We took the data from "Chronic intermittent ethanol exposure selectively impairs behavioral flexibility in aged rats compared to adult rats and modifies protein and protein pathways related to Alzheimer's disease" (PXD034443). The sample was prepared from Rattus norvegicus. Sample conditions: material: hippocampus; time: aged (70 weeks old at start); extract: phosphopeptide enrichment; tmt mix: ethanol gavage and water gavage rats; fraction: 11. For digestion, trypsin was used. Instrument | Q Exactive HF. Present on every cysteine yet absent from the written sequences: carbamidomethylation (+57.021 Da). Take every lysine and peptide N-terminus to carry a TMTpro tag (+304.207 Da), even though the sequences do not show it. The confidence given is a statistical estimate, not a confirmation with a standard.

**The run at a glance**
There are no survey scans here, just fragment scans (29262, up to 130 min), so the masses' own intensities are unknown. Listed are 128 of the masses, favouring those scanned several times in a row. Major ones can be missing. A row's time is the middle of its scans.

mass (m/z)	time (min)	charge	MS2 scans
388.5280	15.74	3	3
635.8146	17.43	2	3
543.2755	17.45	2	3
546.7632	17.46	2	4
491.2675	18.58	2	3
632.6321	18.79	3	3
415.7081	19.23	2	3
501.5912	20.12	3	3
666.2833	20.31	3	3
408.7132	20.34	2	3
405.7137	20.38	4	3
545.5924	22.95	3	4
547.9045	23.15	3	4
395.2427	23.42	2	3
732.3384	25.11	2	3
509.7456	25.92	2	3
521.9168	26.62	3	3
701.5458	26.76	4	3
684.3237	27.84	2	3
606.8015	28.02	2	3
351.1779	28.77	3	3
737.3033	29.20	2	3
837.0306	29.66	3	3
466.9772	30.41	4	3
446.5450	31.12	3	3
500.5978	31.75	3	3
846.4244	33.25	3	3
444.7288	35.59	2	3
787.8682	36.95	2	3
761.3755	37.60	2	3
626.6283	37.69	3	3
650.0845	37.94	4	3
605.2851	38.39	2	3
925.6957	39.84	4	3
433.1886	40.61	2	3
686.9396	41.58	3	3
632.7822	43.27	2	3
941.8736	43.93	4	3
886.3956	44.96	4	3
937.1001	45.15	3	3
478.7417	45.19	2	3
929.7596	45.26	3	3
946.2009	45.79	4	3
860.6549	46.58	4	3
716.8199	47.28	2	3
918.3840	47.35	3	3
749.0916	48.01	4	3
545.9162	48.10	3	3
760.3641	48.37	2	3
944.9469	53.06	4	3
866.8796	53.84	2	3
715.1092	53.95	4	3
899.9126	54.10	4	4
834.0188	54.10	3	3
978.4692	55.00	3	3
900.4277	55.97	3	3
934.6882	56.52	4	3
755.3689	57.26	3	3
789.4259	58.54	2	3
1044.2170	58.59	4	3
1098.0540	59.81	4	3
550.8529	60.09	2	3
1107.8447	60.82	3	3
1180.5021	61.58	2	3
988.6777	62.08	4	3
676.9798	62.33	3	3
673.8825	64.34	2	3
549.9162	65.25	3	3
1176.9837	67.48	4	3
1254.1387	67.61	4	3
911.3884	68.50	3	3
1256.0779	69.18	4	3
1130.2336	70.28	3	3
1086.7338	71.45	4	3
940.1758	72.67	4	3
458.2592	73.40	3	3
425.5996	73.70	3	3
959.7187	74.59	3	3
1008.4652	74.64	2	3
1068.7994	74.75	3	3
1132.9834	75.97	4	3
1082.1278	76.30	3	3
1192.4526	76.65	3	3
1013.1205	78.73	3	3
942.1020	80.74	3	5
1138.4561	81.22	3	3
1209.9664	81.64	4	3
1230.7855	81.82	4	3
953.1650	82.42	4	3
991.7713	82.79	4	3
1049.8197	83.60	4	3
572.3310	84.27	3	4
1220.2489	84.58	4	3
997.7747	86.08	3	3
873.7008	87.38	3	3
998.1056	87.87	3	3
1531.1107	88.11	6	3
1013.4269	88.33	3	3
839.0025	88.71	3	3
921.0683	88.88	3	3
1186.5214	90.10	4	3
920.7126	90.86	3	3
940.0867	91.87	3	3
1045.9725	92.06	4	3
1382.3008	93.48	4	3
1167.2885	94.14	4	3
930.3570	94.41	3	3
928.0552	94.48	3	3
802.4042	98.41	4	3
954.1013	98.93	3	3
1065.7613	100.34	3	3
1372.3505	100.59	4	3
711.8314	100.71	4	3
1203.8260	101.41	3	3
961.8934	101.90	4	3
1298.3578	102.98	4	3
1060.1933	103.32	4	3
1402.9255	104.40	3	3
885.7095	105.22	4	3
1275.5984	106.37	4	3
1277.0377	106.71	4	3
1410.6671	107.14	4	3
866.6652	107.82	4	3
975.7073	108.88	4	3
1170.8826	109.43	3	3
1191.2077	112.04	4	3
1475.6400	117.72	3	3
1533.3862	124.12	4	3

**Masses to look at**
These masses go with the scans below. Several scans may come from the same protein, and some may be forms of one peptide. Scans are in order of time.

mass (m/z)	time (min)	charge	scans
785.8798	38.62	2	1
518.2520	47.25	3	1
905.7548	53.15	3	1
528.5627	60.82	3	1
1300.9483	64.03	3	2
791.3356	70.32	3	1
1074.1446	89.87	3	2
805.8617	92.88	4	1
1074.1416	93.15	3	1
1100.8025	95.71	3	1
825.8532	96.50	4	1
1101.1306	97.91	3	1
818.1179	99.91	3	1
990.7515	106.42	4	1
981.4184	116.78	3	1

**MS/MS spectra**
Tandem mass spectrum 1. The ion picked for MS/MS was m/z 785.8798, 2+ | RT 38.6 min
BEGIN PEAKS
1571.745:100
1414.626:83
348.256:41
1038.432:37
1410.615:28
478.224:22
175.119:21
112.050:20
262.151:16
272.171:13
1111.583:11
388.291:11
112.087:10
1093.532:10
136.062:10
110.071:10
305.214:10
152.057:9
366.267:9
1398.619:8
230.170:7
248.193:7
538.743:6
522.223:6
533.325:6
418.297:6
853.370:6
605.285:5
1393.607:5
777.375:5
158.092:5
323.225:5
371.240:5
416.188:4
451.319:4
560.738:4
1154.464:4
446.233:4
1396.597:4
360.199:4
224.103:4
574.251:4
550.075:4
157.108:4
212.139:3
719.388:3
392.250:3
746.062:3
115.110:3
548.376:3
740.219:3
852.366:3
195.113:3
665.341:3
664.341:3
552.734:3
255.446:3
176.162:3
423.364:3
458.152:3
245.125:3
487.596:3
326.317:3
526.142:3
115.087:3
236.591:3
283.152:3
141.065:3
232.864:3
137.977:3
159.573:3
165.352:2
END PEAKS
Peak labels:
- y1 +R, 175.12
- y2 +S, 262.15
- y4 +SE, 478.22
- y8, 852.37
- y10 +GE, 1038.43
- b1 +L, 418.30
- b2 +D, 533.33
- b4 +GE, 719.39
- b8, 1093.53
- y1-18, 157.11
- y1-17, 158.09
- y2-17, 245.13
- R-17 immonium, 112.09
- cleaved tag, 305.21
Candidate sequences: {"LDGETASDSESR": 0.99}
Protein: Phosphatidate cytidylyltransferase 2 (Cds2, Q91XU8)

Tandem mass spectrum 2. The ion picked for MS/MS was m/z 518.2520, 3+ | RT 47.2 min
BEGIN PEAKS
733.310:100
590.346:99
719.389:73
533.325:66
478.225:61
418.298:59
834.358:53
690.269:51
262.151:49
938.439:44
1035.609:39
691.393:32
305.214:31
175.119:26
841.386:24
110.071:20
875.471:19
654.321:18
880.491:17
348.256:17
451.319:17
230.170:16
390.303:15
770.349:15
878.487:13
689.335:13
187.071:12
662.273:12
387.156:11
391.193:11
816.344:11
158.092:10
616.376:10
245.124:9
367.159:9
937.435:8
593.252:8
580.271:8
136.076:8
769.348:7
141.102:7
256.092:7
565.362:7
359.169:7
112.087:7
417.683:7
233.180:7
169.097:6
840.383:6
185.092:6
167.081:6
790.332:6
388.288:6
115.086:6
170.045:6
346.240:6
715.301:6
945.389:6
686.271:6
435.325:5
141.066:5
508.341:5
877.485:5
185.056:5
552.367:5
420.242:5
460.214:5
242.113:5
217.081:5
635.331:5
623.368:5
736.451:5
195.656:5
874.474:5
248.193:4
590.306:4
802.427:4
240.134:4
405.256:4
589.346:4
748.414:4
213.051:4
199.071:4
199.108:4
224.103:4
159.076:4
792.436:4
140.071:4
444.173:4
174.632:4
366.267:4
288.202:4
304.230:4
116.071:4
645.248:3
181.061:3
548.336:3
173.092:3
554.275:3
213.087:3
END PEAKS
Against scan 1, this peptide measures about 18.01 Da lighter. Shared peaks include that scan's b1, b2, b4, y1, y2 and y4. Shifted by that mass: that scan's y8 to 834.36.
Peak labels:
- y1 +R, 175.12
- y2 +S, 262.15
- y3 +E, 391.19
- y4 +S, 478.23
- y5 +D, 593.25
- y6 +S(-h2o), 662.27
- y7 +A, 733.31
- y7(2+), 367.16
- y8 +T, 834.36
- y8(2+), 417.68
- b1 +L, 418.30
- b2 +D, 533.33
- b3 +G, 590.35
- b4 +E, 719.39
- y1-17, 158.09
- y2-17, 245.12
- y4-18, 460.21
- y6-17, 645.25
- y7-18, 715.30
- y8-18, 816.34
- y9-18, 945.39
- b5-18, 802.43
- a1, 390.30
- a4, 691.39
- internal AS(-h2o), 141.07
- internal GE-28, 159.08
- internal TA, 173.09
- internal S(-h2o)D, 185.06
- internal GE, 187.07
- internal SE-18, 199.07
- internal SE, 217.08
- internal TAS(-h2o)-18, 224.10
- internal TAS(-h2o), 242.11
- internal AS(-h2o)D, 256.09
- R-17 immonium, 112.09
- cleaved tag, 305.21
Candidate sequences: {"LDGETAS(-h2o)DSESR": 0.90}
Protein: Phosphatidate cytidylyltransferase 2 (Cds2, Q91XU8)

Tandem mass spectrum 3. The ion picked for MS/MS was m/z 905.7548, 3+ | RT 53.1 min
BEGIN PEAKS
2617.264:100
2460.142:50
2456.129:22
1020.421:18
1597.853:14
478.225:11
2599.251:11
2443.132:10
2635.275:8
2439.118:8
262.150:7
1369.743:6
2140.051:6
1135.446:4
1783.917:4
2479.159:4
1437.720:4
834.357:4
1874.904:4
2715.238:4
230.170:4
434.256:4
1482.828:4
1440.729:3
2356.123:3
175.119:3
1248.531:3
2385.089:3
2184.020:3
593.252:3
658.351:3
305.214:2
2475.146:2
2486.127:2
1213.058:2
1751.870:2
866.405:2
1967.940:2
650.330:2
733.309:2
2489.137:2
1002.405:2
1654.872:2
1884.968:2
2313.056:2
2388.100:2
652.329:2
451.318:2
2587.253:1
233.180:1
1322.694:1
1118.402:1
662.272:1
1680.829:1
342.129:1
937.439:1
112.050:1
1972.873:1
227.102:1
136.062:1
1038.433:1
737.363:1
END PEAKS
Compared with scan 1, this peptide measures about 1144.50 Da heavier. Recurring here: scan 1's y1, y2 and y4.
Peak labels:
- y1 +R, 175.12
- y2 +S, 262.15
- y4 +SE, 478.23
- y5 +D, 593.25
- y10, 1118.40
- b1 +E, 434.26
- b3 +SE, 650.33
- b4 +S, 737.36
- b5 +E, 866.41
- b6 +A, 937.44
- b7 +K, 1369.74
- b8 +L, 1482.83
- b9 +D, 1597.85
- b10 +G, 1654.87
- b11 +E, 1783.92
- b12 +T, 1884.97
- y6-98, 662.27
- y7-98, 733.31
- y8-98, 834.36
- y10-98, 1020.42
- y11-98, 1135.45
- y12-98, 1248.53
- y13-98, 1680.83
- y14-98, 1751.87
- y16-98, 1967.94
- y18-98, 2184.02
- b15-98, 2140.05
- b17-98, 2356.12
- precursor, 2715.24
- cleaved tag, 305.21
Candidate sequences: {"ESESEAKLDGETAS(ph)DSESR": 0.98}
Protein: Phosphatidate cytidylyltransferase 2 (Cds2, Q91XU8)

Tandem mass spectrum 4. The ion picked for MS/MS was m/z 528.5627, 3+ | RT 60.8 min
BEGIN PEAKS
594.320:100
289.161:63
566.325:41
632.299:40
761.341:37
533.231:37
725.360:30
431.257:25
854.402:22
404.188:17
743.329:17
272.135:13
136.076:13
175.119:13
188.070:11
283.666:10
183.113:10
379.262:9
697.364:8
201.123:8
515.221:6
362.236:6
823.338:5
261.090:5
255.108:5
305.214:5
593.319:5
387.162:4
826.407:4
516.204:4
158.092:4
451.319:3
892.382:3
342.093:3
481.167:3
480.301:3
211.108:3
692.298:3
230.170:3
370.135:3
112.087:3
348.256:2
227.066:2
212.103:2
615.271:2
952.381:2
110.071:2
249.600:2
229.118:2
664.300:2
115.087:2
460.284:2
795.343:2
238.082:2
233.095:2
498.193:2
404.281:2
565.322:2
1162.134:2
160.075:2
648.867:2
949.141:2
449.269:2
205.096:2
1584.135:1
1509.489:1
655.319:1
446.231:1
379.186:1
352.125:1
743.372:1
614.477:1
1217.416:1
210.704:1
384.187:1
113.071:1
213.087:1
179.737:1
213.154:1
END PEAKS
Peak labels:
- y1 +R, 175.12
- y2 +N, 289.16
- y3 +D, 404.19
- y4 +E, 533.23
- y5 +V, 632.30
- y6 +E, 761.34
- y7 +M, 892.38
- b1 +G, 362.24
- b3 +S(ph)Y, 692.30
- b4 +M, 823.34
- b5 +E, 952.38
- y1-17, 158.09
- y2-17, 272.14
- y3-17, 387.16
- y4-18, 515.22
- y4-17, 516.20
- y5-17, 615.27
- y6-18, 743.33
- b2-98, 431.26
- b3-98, 594.32
- b4-98, 725.36
- b5-98, 854.40
- a3, 664.30
- a4, 795.34
- internal EV-28, 201.12
- internal EV-18, 211.11
- internal EV, 229.12
- internal ME-28, 233.10
- internal ME, 261.09
- R-17 immonium, 112.09
- Y immonium, 136.08
- cleaved tag, 305.21
Candidate sequences: {"GS(ph)YMEVEDNR": 0.99}
Protein: Aquaporin-4 (Aqp4, P47863)

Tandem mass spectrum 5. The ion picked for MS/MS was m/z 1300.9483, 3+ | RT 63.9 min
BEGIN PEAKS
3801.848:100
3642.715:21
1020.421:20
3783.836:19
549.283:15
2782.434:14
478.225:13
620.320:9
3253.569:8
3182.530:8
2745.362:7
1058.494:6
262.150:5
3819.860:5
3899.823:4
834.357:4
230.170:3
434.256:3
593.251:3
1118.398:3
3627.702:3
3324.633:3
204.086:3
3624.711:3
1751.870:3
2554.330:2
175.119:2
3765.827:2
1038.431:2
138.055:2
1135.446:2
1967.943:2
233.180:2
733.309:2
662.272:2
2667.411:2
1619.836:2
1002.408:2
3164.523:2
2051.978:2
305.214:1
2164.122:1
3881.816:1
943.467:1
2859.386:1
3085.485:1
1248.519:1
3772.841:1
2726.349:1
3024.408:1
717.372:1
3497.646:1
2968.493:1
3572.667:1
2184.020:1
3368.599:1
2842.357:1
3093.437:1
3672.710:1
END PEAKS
Relative to scan 3, this peptide measures about 1185.58 Da heavier. The peaks in common include scan 3's b1, y1, y2, y4, y5 and y10. Moved by the same mass: scan 3's b5 to 2051.98 (b13 here).
Peak labels:
- y1 +R, 175.12
- y2 +S, 262.15
- y4 +SE, 478.23
- y5 +D, 593.25
- y10, 1118.40
- b1 +E, 434.26
- b2 +D, 549.28
- b3 +A, 620.32
- b4 +P, 717.37
- b6 +PE, 943.47
- b7 +D, 1058.49
- b9 +KE, 1619.84
- b13, 2051.98
- y6-98, 662.27
- y7-98, 733.31
- y8-98, 834.36
- y10-98, 1020.42
- y11-98, 1135.45
- y14-98, 1751.87
- y16-98, 1967.94
- y18-98, 2184.02
- y20-98, 2745.36
- cleaved tag, 305.21
Candidate sequences: {"EDAPPEDKESESEAKLDGETAS(ph)DSESR": 0.98}
Protein: Phosphatidate cytidylyltransferase 2 (Cds2, Q91XU8)

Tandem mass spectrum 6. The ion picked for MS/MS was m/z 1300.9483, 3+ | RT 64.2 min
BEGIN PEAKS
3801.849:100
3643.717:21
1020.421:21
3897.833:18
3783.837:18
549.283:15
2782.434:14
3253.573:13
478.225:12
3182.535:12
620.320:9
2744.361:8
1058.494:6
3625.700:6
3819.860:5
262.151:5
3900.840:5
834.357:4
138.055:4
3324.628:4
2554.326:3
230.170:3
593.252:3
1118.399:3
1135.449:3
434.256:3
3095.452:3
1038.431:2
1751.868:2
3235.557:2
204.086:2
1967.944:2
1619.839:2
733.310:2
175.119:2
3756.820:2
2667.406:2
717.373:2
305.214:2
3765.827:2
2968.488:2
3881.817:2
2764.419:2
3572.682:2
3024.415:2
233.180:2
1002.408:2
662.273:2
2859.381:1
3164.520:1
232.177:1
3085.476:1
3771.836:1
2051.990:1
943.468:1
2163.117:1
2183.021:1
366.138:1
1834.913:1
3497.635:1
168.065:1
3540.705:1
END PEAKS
Same precursor as scan 5 and at about the same time. The peaks in common include scan 5's b7, b9, b13, y1, y2, y4, y5 and y10.
Peak labels:
- y1 +R, 175.12
- y2 +S, 262.15
- y4 +SE, 478.23
- y5 +D, 593.25
- y10, 1118.40
- b1 +E, 434.26
- b2 +D, 549.28
- b3 +A, 620.32
- b4 +P, 717.37
- b6 +PE, 943.47
- b7 +D, 1058.49
- b9 +KE, 1619.84
- b13, 2051.99
- y6-98, 662.27
- y7-98, 733.31
- y8-98, 834.36
- y10-98, 1020.42
- y11-98, 1135.45
- y14-98, 1751.87
- y16-98, 1967.94
- precursor, 3900.84
- cleaved tag, 305.21
Candidate sequences: {"EDAPPEDKESESEAKLDGETAS(ph)DSESR": 0.98}
Protein: Phosphatidate cytidylyltransferase 2 (Cds2, Q91XU8)

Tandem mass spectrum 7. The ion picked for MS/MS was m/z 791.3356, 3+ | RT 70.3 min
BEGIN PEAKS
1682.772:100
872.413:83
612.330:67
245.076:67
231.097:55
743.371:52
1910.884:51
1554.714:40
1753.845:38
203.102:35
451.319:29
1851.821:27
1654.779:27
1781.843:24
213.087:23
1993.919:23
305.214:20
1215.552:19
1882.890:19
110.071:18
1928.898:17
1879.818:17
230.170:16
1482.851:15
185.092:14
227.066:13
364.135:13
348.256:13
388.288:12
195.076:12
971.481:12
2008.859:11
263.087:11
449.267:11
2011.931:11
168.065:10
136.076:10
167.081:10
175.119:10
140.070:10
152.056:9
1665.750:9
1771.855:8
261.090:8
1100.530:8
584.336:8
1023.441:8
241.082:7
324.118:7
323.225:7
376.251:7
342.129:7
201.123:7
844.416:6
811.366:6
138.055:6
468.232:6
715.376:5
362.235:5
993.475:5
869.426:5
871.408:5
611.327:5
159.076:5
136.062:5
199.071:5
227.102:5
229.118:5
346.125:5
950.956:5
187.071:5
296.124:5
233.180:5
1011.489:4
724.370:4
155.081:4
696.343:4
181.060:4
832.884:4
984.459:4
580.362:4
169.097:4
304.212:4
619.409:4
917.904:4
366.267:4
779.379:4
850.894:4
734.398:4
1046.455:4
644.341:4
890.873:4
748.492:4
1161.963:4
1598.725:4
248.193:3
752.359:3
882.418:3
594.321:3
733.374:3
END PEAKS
Peak labels:
- y2 +ED, 263.09
- y3 +T, 364.14
- b1 +G, 362.24
- b2 +S, 449.27
- b3 +Y, 612.33
- b4 +M, 743.37
- b5 +E, 872.41
- b6 +V, 971.48
- b7 +E, 1100.53
- b8 +D, 1215.55
- b12(2+), 890.87
- b13 +V, 1879.82
- b14 +E, 2008.86
- y2-18, 245.08
- y3-18, 346.13
- b3-18, 594.32
- b11-98, 1554.71
- b12-98, 1682.77
- b13-98, 1781.84
- b14-98, 1910.88
- b15-98, 2011.93
- b15-18(2+), 1046.46
- a3, 584.34
- a4, 715.38
- a5, 844.42
- a13, 1851.82
- internal EV-28, 201.12
- internal ET-28, 203.10
- internal ET-18, 213.09
- internal EV, 229.12
- internal ET, 231.10
- internal ME, 261.09
- Y immonium, 136.08
- cleaved tag, 305.21
Candidate sequences: {"GSYMEVEDNRS(ph)QVETED": 0.99}
Protein: Aquaporin-4 (Aqp4, P47863)

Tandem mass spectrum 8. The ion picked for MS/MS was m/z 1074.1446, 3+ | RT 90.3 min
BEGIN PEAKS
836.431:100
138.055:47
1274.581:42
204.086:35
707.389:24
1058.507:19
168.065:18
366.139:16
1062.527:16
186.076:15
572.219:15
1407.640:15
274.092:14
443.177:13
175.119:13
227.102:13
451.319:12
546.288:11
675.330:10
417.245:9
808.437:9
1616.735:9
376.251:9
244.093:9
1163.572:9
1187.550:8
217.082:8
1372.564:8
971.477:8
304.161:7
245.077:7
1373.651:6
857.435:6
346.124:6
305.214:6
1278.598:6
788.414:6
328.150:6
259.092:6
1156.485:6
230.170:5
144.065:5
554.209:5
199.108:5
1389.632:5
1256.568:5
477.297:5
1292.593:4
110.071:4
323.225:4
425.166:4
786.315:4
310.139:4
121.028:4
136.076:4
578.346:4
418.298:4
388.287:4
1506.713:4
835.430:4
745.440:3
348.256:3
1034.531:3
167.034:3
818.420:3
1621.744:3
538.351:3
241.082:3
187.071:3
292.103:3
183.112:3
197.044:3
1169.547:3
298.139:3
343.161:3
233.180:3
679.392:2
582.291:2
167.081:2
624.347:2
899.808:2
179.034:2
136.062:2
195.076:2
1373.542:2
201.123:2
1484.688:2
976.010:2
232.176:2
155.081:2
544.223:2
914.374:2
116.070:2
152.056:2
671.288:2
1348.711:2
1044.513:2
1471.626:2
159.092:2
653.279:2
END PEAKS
Peak labels:
- y1 +R, 175.12
- y2 +E, 304.16
- y3 +L, 417.25
- y4 +E, 546.29
- y5 +E, 675.33
- y6 +I, 788.41
- y9 +SNS(ph), 1156.49
- y11 +SE, 1372.56
- y12 +V, 1471.63
- b1 +A, 376.25
- b2 +T, 477.30
- b3 +T, 578.35
- b4 +E, 707.39
- b5 +E, 836.43
- b7 +PE, 1062.53
- b8 +T, 1163.57
- b9 +D, 1278.60
- b10 +E, 1407.64
- b11 +V, 1506.71
- b12 +D, 1621.74
- y7-98, 857.44
- y8-98, 971.48
- y9-98, 1058.51
- y10-98, 1187.55
- y11-98, 1274.58
- y12-98, 1373.65
- y14-98, 1616.74
- b5-18, 818.42
- b7-18, 1044.51
- b10-18, 1389.63
- a1, 348.26
- a4, 679.39
- a5, 808.44
- a7, 1034.53
- internal EP-28, 199.11
- internal TD, 217.08
- internal EP, 227.10
- internal EE-18, 241.08
- internal DQ, 244.09
- internal DE, 245.08
- internal EE, 259.09
- internal PET-18, 310.14
- internal PET, 328.15
- internal VDQ, 343.16
- internal ETD, 346.12
- internal PETD, 443.18
- internal PETDE, 572.22
- internal PETDEV, 671.29
- cleaved tag, 305.21
Candidate sequences: {"ATTEEPETDEVDQVSESNS(ph)IEELER": 0.99}
Protein: non-specific serine/threonine protein kinase (Slk, A6JHQ8)

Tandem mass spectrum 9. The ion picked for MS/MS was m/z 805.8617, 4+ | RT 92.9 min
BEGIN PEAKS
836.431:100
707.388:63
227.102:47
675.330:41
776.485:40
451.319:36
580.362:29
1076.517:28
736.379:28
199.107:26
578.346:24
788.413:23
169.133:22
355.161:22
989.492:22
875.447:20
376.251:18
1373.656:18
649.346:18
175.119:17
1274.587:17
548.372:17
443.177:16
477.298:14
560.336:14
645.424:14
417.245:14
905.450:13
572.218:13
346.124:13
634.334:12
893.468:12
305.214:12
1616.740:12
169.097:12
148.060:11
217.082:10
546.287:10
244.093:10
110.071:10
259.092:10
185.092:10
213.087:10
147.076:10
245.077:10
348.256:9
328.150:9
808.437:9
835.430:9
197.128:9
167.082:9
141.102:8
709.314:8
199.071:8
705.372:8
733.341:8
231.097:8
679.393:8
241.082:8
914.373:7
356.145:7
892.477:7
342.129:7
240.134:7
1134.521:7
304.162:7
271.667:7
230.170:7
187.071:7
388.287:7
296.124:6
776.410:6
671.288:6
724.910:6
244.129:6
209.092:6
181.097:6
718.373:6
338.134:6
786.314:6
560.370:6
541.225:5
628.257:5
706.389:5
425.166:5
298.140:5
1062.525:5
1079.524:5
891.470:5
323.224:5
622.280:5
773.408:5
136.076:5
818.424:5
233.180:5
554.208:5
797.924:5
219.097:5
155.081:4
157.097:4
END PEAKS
The same neutral mass as scan 8, at another charge, but 3 min later. A modification may sit on another residue here, which would move the fragments between the two sites. Shared peaks include scan 8's b5, b7, y1, y2, y3, y4, y5 and y6.
Peak labels:
- y1 +R, 175.12
- y2 +E, 304.16
- y3 +L, 417.25
- y4 +E, 546.29
- y5 +E, 675.33
- y6 +I, 788.41
- y7 +S, 875.45
- y8 +N, 989.49
- y9 +S, 1076.52
- b1 +A, 376.25
- b2 +T, 477.30
- b3 +T, 578.35
- b4 +E, 707.39
- b5 +E, 836.43
- b7 +PE, 1062.53
- y11-98, 1274.59
- y12-98, 1373.66
- y14-98, 1616.74
- b3-18, 560.34
- b5-18, 818.42
- a1, 348.26
- a4, 679.39
- a5, 808.44
- internal PET, 328.15
- internal EEP-18, 338.13
- internal ETD, 346.12
- internal EEP, 356.15
- internal PETD, 443.18
- internal PETDE, 572.22
- internal PETDEV, 671.29
- cleaved tag, 305.21
Candidate sequences: {"ATTEEPETDEVDQVS(ph)ESNSIEELER": 0.90, "ATTEEPETDEVDQVSES(ph)NSIEELER": 0.05}
The fragments leave the site open.
Protein: non-specific serine/threonine protein kinase (Slk, A6JHQ8)

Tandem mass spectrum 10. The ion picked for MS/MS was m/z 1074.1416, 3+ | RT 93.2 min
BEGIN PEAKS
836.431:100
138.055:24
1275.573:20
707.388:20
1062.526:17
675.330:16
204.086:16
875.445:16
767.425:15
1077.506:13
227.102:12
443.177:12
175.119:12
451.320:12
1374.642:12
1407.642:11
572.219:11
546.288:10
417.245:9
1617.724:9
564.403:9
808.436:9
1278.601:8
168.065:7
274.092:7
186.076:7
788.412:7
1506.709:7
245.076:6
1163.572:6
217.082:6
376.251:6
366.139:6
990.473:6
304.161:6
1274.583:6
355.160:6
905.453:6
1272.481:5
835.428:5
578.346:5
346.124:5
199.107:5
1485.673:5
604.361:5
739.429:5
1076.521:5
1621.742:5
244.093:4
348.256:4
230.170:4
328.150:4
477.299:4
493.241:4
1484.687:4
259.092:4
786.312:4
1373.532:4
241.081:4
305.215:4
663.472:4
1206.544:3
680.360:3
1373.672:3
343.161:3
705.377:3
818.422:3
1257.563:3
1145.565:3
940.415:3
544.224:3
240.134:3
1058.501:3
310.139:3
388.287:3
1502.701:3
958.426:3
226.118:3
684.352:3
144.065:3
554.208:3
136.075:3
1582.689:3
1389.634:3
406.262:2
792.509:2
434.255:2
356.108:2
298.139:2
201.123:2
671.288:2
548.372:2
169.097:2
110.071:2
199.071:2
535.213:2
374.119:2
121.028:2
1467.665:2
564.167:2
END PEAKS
The same precursor as scan 8, but 3 min later. A modification may sit on another residue here, which would move the fragments between the two sites. Shared peaks include scan 8's b11, b12, y1, y2, y3, y4, y5 and y6.
Peak labels:
- y1 +R, 175.12
- y2 +E, 304.16
- y3 +L, 417.25
- y4 +E, 546.29
- y5 +E, 675.33
- y6 +I, 788.41
- y7 +S, 875.45
- y9 +SN, 1076.52
- b1 +A, 376.25
- b2 +T, 477.30
- b3 +T, 578.35
- b4 +E, 707.39
- b5 +E, 836.43
- b7 +PE, 1062.53
- b8 +T, 1163.57
- b9 +D, 1278.60
- b10 +E, 1407.64
- b11 +V, 1506.71
- b12 +D, 1621.74
- y9-18, 1058.50
- y11-98, 1274.58
- b5-18, 818.42
- b8-18, 1145.57
- b10-18, 1389.63
- a1, 348.26
- a5, 808.44
- internal TD-18, 199.07
- internal EP-28, 199.11
- internal SI, 201.12
- internal TD, 217.08
- internal EP, 227.10
- internal EE-18, 241.08
- internal DQ, 244.09
- internal DE, 245.08
- internal EE, 259.09
- internal PET-18, 310.14
- internal PET, 328.15
- internal VDQ, 343.16
- internal ETD, 346.12
- internal PETD, 443.18
- internal PETDE, 572.22
- internal PETDEV, 671.29
- cleaved tag, 305.22
Candidate sequences: {"ATTEEPETDEVDQVS(ph)ESNSIEELER": 0.85, "ATTEEPETDEVDQVSES(ph)NSIEELER": 0.15}
The fragments leave the site open.
Protein: non-specific serine/threonine protein kinase (Slk, A6JHQ8)

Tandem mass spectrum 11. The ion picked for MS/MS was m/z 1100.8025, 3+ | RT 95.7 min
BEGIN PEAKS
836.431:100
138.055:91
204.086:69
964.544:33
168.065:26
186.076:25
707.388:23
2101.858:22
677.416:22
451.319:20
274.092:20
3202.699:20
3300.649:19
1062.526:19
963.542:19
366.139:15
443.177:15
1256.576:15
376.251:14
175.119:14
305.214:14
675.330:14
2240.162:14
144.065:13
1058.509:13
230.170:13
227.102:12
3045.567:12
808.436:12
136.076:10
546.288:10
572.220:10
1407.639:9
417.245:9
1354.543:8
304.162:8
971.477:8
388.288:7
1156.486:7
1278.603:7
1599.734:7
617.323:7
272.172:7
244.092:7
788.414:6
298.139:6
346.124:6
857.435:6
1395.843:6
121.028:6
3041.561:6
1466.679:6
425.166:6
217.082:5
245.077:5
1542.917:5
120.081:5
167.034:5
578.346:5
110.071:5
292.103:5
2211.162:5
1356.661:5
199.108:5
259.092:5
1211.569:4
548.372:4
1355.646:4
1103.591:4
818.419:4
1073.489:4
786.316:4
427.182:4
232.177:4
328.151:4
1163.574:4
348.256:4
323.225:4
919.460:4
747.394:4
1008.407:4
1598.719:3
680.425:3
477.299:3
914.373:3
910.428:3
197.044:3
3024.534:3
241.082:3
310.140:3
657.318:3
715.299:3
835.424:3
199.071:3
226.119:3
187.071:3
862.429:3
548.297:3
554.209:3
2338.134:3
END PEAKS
Relative to scan 9, this peptide measures about 79.97 Da heavier. Recurring here: scan 9's b5, b7, y1, y2, y3, y4, y5 and y6. Shifted by that mass: scan 9's y9 to 1156.49.
Peak labels:
- y1 +R, 175.12
- y2 +E, 304.16
- y3 +L, 417.25
- y4 +E, 546.29
- y5 +E, 675.33
- y6 +I, 788.41
- y9 +SNS(ph), 1156.49
- b1 +A, 376.25
- b2 +T, 477.30
- b3 +T, 578.35
- b4 +E, 707.39
- b5 +E, 836.43
- b7 +PE, 1062.53
- b8 +T, 1163.57
- b9 +D, 1278.60
- b10 +E, 1407.64
- y5-18, 657.32
- y7-98, 857.44
- y8-98, 971.48
- y9-98, 1058.51
- y11-98, 1354.54
- b5-18, 818.42
- a1, 348.26
- a5, 808.44
- internal PET-18, 310.14
- internal PET, 328.15
- internal ETD, 346.12
- internal PETD, 443.18
- internal PETDE, 572.22
- cleaved tag, 305.21
Candidate sequences: {"ATTEEPETDEVDQVS(ph)ESNS(ph)IEELER": 0.98}
Protein: non-specific serine/threonine protein kinase (Slk, A6JHQ8)

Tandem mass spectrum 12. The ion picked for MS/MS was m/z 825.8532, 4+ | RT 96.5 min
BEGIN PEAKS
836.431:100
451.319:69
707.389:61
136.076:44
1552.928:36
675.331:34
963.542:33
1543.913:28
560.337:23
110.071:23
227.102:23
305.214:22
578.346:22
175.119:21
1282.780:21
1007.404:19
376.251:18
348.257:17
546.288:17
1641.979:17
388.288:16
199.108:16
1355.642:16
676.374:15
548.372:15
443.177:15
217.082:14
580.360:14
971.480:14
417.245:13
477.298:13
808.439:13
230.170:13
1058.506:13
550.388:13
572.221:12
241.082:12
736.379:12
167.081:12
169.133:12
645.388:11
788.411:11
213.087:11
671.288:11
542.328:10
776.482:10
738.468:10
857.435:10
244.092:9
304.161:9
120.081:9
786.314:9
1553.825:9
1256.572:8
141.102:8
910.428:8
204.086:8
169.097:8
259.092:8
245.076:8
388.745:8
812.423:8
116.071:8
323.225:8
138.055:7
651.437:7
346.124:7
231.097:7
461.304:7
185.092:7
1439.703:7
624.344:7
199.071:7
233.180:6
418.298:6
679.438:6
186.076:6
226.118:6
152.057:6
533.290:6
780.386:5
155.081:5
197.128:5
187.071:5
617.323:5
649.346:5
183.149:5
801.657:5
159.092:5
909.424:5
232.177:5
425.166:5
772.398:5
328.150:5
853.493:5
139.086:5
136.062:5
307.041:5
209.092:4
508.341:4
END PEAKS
The same neutral mass as scan 11, in a different charge state. Shared peaks include that scan's b4, b5, y1, y2, y3, y4, y5 and y6.
Peak labels:
- y1 +R, 175.12
- y2 +E, 304.16
- y3 +L, 417.25
- y4 +E, 546.29
- y5 +E, 675.33
- y6 +I, 788.41
- b1 +A, 376.25
- b2 +T, 477.30
- b3 +T, 578.35
- b4 +E, 707.39
- b5 +E, 836.43
- y7-98, 857.44
- y8-98, 971.48
- y9-98, 1058.51
- b3-18, 560.34
- a1, 348.26
- a5, 808.44
- internal PET, 328.15
- internal ETD, 346.12
- internal PETD, 443.18
- internal PETDE, 572.22
- internal PETDEV, 671.29
- cleaved tag, 305.21
Candidate sequences: {"ATTEEPETDEVDQVS(ph)ESNS(ph)IEELER": 0.80, "ATTEEPET(ph)DEVDQVSESNS(ph)IEELER": 0.15, "ATTEEPETDEVDQVSES(ph)NS(ph)IEELER": 0.05}
The fragments leave the site open.
Protein: non-specific serine/threonine protein kinase (Slk, A6JHQ8)

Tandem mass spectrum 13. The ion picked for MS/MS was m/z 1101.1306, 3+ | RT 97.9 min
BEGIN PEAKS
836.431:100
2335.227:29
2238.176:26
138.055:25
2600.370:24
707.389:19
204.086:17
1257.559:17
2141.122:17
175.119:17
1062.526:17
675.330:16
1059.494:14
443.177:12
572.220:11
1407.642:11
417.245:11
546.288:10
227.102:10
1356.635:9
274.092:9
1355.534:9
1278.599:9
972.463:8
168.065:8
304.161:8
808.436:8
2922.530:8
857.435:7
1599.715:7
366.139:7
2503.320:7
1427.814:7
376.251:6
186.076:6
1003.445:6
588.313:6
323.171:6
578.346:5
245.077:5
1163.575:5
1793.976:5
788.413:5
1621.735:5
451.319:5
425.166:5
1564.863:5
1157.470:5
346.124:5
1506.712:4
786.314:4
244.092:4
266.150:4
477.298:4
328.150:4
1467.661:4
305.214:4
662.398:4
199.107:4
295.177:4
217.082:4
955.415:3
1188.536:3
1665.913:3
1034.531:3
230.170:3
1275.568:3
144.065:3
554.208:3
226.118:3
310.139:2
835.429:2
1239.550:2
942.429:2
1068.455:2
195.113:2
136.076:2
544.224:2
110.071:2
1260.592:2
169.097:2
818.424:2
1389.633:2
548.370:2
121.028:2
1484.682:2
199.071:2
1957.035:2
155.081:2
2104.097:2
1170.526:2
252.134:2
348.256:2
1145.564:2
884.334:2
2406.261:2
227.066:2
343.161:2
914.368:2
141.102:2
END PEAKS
Against scan 11, the neutral mass is about 0.98 Da heavier. The peaks in common include scan 11's b9, b10, y1, y2, y3, y4, y5 and y6. Moved by the same mass: that scan's y9 to 1157.47.
Peak labels:
- y1 +R, 175.12
- y2 +E, 304.16
- y3 +L, 417.25
- y4 +E, 546.29
- y5 +E, 675.33
- y6 +I, 788.41
- y7 +S(ph), 955.42
- y9 +SN(deam), 1157.47
- b1 +A, 376.25
- b2 +T, 477.30
- b3 +T, 578.35
- b4 +E, 707.39
- b5 +E, 836.43
- b7 +PE, 1062.53
- b8 +T, 1163.58
- b9 +D, 1278.60
- b10 +E, 1407.64
- b11 +V, 1506.71
- b12 +D, 1621.74
- y7-98, 857.44
- y8-98, 972.46
- y9-98, 1059.49
- y10-98, 1188.54
- y11-98, 1355.53
- b5-18, 818.42
- b8-18, 1145.56
- b9-18, 1260.59
- b10-18, 1389.63
- a1, 348.26
- a5, 808.44
- a7, 1034.53
- internal TD-18, 199.07
- internal EP-28, 199.11
- internal TD, 217.08
- internal DE-18, 227.07
- internal EP, 227.10
- internal DQ, 244.09
- internal DE, 245.08
- internal PET-18, 310.14
- internal PET, 328.15
- internal VDQ, 343.16
- internal ETD, 346.12
- internal PETD, 443.18
- internal PETDE, 572.22
- cleaved tag, 305.21
Candidate sequences: {"ATTEEPETDEVDQVS(ph)ESN(deam)S(ph)IEELER": 0.90}
Protein: non-specific serine/threonine protein kinase (Slk, A6JHQ8)

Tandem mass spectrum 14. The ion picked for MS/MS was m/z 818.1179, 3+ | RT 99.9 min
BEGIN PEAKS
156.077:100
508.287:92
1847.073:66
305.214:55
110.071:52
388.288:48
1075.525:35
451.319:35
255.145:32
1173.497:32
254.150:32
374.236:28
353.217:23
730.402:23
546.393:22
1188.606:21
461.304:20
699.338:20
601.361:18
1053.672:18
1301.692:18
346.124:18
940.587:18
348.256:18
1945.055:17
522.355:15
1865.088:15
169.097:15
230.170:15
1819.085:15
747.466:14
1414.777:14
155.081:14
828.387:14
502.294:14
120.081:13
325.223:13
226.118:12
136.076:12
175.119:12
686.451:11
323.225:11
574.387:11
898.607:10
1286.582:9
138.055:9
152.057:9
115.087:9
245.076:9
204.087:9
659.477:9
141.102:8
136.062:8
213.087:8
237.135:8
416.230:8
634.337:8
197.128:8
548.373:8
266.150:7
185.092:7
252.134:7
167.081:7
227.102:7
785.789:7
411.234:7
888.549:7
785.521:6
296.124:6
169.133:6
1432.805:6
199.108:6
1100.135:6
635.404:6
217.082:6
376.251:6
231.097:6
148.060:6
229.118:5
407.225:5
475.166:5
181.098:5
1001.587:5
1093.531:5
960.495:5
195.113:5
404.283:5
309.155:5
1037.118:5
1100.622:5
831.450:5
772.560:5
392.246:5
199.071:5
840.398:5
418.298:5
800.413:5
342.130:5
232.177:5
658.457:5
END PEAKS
Peak labels:
- y1 +H, 156.08
- y2 +V, 255.15
- y4 +GV, 411.23
- y5 +P, 508.29
- y6 +K, 940.59
- y7 +L, 1053.67
- b3 +S(ph)QV, 699.34
- b4 +E, 828.39
- b7 +TED, 1173.50
- b8 +L, 1286.58
- b11 +ILK, 1945.06
- y2-18, 237.14
- b2-98, 502.29
- b3-98, 601.36
- b4-98, 730.40
- b5-98, 831.45
- b6-98, 960.50
- b7-98, 1075.53
- b8-98, 1188.61
- b9-98, 1301.69
- b10-98, 1414.78
- b11-98, 1847.07
- internal PG, 155.08
- internal ET-18, 213.09
- internal ED-28, 217.08
- internal VE, 229.12
- internal ET, 231.10
- internal ED, 245.08
- internal PGV, 254.15
- internal TED, 346.12
- internal PGVV, 353.22
- internal ETED, 475.17
- internal LK, 546.39
- internal ILK, 659.48
- internal KPGV, 686.45
- internal LILK, 772.56
- H immonium, 110.07
- cleaved tag, 305.21
Candidate sequences: {"S(ph)QVETEDLILKPGVVH": 0.99}
Protein: Aquaporin-4 (Aqp4, P47863)

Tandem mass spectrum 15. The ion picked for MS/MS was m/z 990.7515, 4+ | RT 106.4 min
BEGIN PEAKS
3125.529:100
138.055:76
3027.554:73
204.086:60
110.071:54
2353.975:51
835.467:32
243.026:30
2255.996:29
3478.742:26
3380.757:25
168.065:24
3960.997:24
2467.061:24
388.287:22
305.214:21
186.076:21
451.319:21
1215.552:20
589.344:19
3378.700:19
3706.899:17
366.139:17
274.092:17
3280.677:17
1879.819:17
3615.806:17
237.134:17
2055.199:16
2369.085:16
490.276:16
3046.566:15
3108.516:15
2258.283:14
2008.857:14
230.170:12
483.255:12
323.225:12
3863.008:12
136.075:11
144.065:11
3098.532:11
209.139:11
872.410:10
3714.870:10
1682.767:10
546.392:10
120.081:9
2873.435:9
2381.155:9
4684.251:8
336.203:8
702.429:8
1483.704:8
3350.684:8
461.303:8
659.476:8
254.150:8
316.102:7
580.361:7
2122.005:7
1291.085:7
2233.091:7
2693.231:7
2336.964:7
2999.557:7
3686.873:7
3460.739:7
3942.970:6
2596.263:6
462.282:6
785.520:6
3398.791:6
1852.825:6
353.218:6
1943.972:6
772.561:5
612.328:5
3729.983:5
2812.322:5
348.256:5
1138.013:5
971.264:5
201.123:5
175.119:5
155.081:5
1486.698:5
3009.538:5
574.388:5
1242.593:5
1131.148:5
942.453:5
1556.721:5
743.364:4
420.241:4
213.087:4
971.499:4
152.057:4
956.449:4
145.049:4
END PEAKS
Against scan 7, the neutral mass is about 1587.99 Da heavier. Shared peaks include that scan's b3, b4, b5, b8, b13 and b14.
Peak labels:
- y4, 483.26
- y8, 835.47
- b3 +GSY, 612.33
- b4 +M, 743.36
- b5 +E, 872.41
- b8 +VED, 1215.55
- b13, 1879.82
- b14 +E, 2008.86
- b17 +TED, 2353.98
- b18 +L, 2467.06
- b20 +IL, 2693.23
- b21 +K, 3125.53
- b24 +PGV, 3378.70
- b12-98, 1682.77
- b17-98, 2256.00
- b17-17, 2336.96
- b18-98, 2369.09
- b21-98, 3027.55
- b21-17, 3108.52
- b24-98, 3280.68
- b25-17, 3460.74
- a24, 3350.68
- internal PGV, 254.15
- internal VVH, 336.20
- internal PGVV, 353.22
- internal PGVVH, 490.28
- internal PGVVHV, 589.34
- internal ILK, 659.48
- internal LILK, 772.56
- H immonium, 110.07
- Y immonium, 136.08
- cleaved tag, 305.21
Candidate sequences: {"GSYMEVEDNRS(ph)QVETEDLILKPGVVHVID": 0.95}
Protein: Aquaporin-4 (Aqp4, P47863)

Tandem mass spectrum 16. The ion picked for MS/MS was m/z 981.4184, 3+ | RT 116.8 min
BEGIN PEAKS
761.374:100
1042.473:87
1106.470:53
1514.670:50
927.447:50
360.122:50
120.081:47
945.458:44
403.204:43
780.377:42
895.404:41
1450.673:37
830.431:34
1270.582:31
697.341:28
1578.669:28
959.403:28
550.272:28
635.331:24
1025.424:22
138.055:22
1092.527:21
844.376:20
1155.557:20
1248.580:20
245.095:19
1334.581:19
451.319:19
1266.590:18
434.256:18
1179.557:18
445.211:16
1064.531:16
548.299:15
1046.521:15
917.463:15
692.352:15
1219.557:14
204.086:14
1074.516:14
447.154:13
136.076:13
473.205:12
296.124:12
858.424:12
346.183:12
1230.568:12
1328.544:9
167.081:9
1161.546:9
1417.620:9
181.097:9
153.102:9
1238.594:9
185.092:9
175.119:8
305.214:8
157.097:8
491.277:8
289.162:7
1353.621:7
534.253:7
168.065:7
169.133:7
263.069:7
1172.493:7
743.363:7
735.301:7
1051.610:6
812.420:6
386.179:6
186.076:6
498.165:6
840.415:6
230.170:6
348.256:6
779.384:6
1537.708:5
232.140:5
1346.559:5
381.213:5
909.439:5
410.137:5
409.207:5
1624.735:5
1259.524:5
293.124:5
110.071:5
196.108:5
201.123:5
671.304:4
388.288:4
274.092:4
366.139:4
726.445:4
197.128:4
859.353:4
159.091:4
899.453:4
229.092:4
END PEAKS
Peak labels:
- y1 +R, 175.12
- y2 +G, 232.14
- y3 +G, 289.16
- y4 +G, 346.18
- y5 +G, 403.20
- y6 +F, 550.27
- y7 +F, 697.34
- y8 +M(ox), 844.38
- y9 +D, 959.40
- y10 +F, 1106.47
- y11 +I, 1219.56
- y12 +D, 1334.58
- y14 +PM(ox), 1578.67
- b1 +E, 434.26
- b2 +G, 491.28
- b3 +G, 548.30
- b4 +S, 635.33
- b5 +G, 692.35
- b6 +S(ph), 859.35
- y5-17, 386.18
- y8-64, 780.38
- y9-64, 895.40
- y10-64, 1042.47
- y11-64, 1155.56
- y12-64, 1270.58
- y13-64, 1417.62
- y14-64, 1514.67
- b6-98, 761.37
- b7-98, 858.42
- b8-98, 945.46
- b8-18, 1025.42
- b9-98, 1092.53
- b9-18, 1172.49
- b10-98, 1179.56
- b10-18, 1259.52
- b11-98, 1266.59
- b11-18, 1346.56
- internal PS-28, 157.10
- internal PS-18, 167.08
- internal PS, 185.09
- internal GGGG, 229.09
- internal PM(ox), 245.10
- internal M(ox)D, 263.07
- internal PM(ox)D, 360.12
- internal FDM(ox), 410.14
- internal SPM(ox)D, 447.15
- internal PM(ox)DI, 473.21
- internal PM(ox)DIFD, 735.30
- F immonium, 120.08
- cleaved tag, 305.21
Candidate sequences: {"EGGSGS(ph)PSFSSPM(ox)DIFDM(ox)FFGGGGR": 0.95}
Protein: DnaJ (Hsp40) homolog, subfamily A, member 4 (Dnaja4, Q4QR73)

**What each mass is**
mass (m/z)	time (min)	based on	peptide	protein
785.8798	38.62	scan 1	LDGETASDSESR	Cds2
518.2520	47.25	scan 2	LDGETAS(-h2o)DSESR	Cds2
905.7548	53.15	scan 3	ESESEAKLDGETAS(ph)DSESR	Cds2
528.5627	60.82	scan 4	GS(ph)YMEVEDNR	Aqp4
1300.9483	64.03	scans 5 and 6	EDAPPEDKESESEAKLDGETAS(ph)DSESR	Cds2
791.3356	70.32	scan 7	GSYMEVEDNRS(ph)QVETED	Aqp4
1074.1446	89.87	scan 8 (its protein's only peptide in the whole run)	ATTEEPETDEVDQVSESNS(ph)IEELER	Slk (rests on one peptide)
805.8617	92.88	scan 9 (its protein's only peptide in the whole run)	ATTEEPETDEVDQVS(ph)ESNSIEELER (site uncertain)	Slk (rests on one peptide)
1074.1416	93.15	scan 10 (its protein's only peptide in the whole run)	ATTEEPETDEVDQVS(ph)ESNSIEELER (site uncertain)	Slk (rests on one peptide)
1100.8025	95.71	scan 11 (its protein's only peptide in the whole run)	ATTEEPETDEVDQVS(ph)ESNS(ph)IEELER	Slk (rests on one peptide)
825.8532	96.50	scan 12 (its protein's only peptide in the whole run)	ATTEEPETDEVDQVS(ph)ESNS(ph)IEELER (site uncertain)	Slk (rests on one peptide)
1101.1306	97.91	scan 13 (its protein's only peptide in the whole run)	ATTEEPETDEVDQVS(ph)ESN(deam)S(ph)IEELER	Slk (rests on one peptide)
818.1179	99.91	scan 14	S(ph)QVETEDLILKPGVVH	Aqp4
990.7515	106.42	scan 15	GSYMEVEDNRS(ph)QVETEDLILKPGVVHVID	Aqp4
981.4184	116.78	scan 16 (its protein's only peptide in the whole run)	EGGSGS(ph)PSFSSPM(ox)DIFDM(ox)FFGGGGR	Dnaja4 (rests on one peptide)

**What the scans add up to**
- Scans 1, 2, 3, 5 and 6: 3 peptides of Phosphatidate cytidylyltransferase 2 (Cds2, Q91XU8). These scans cover residues 11-37 of its 443 residues.
- Scans 4, 7, 14 and 15: 4 peptides of Aquaporin-4 (Aqp4, P47863). These scans cover residues 275-303 of its 323 residues.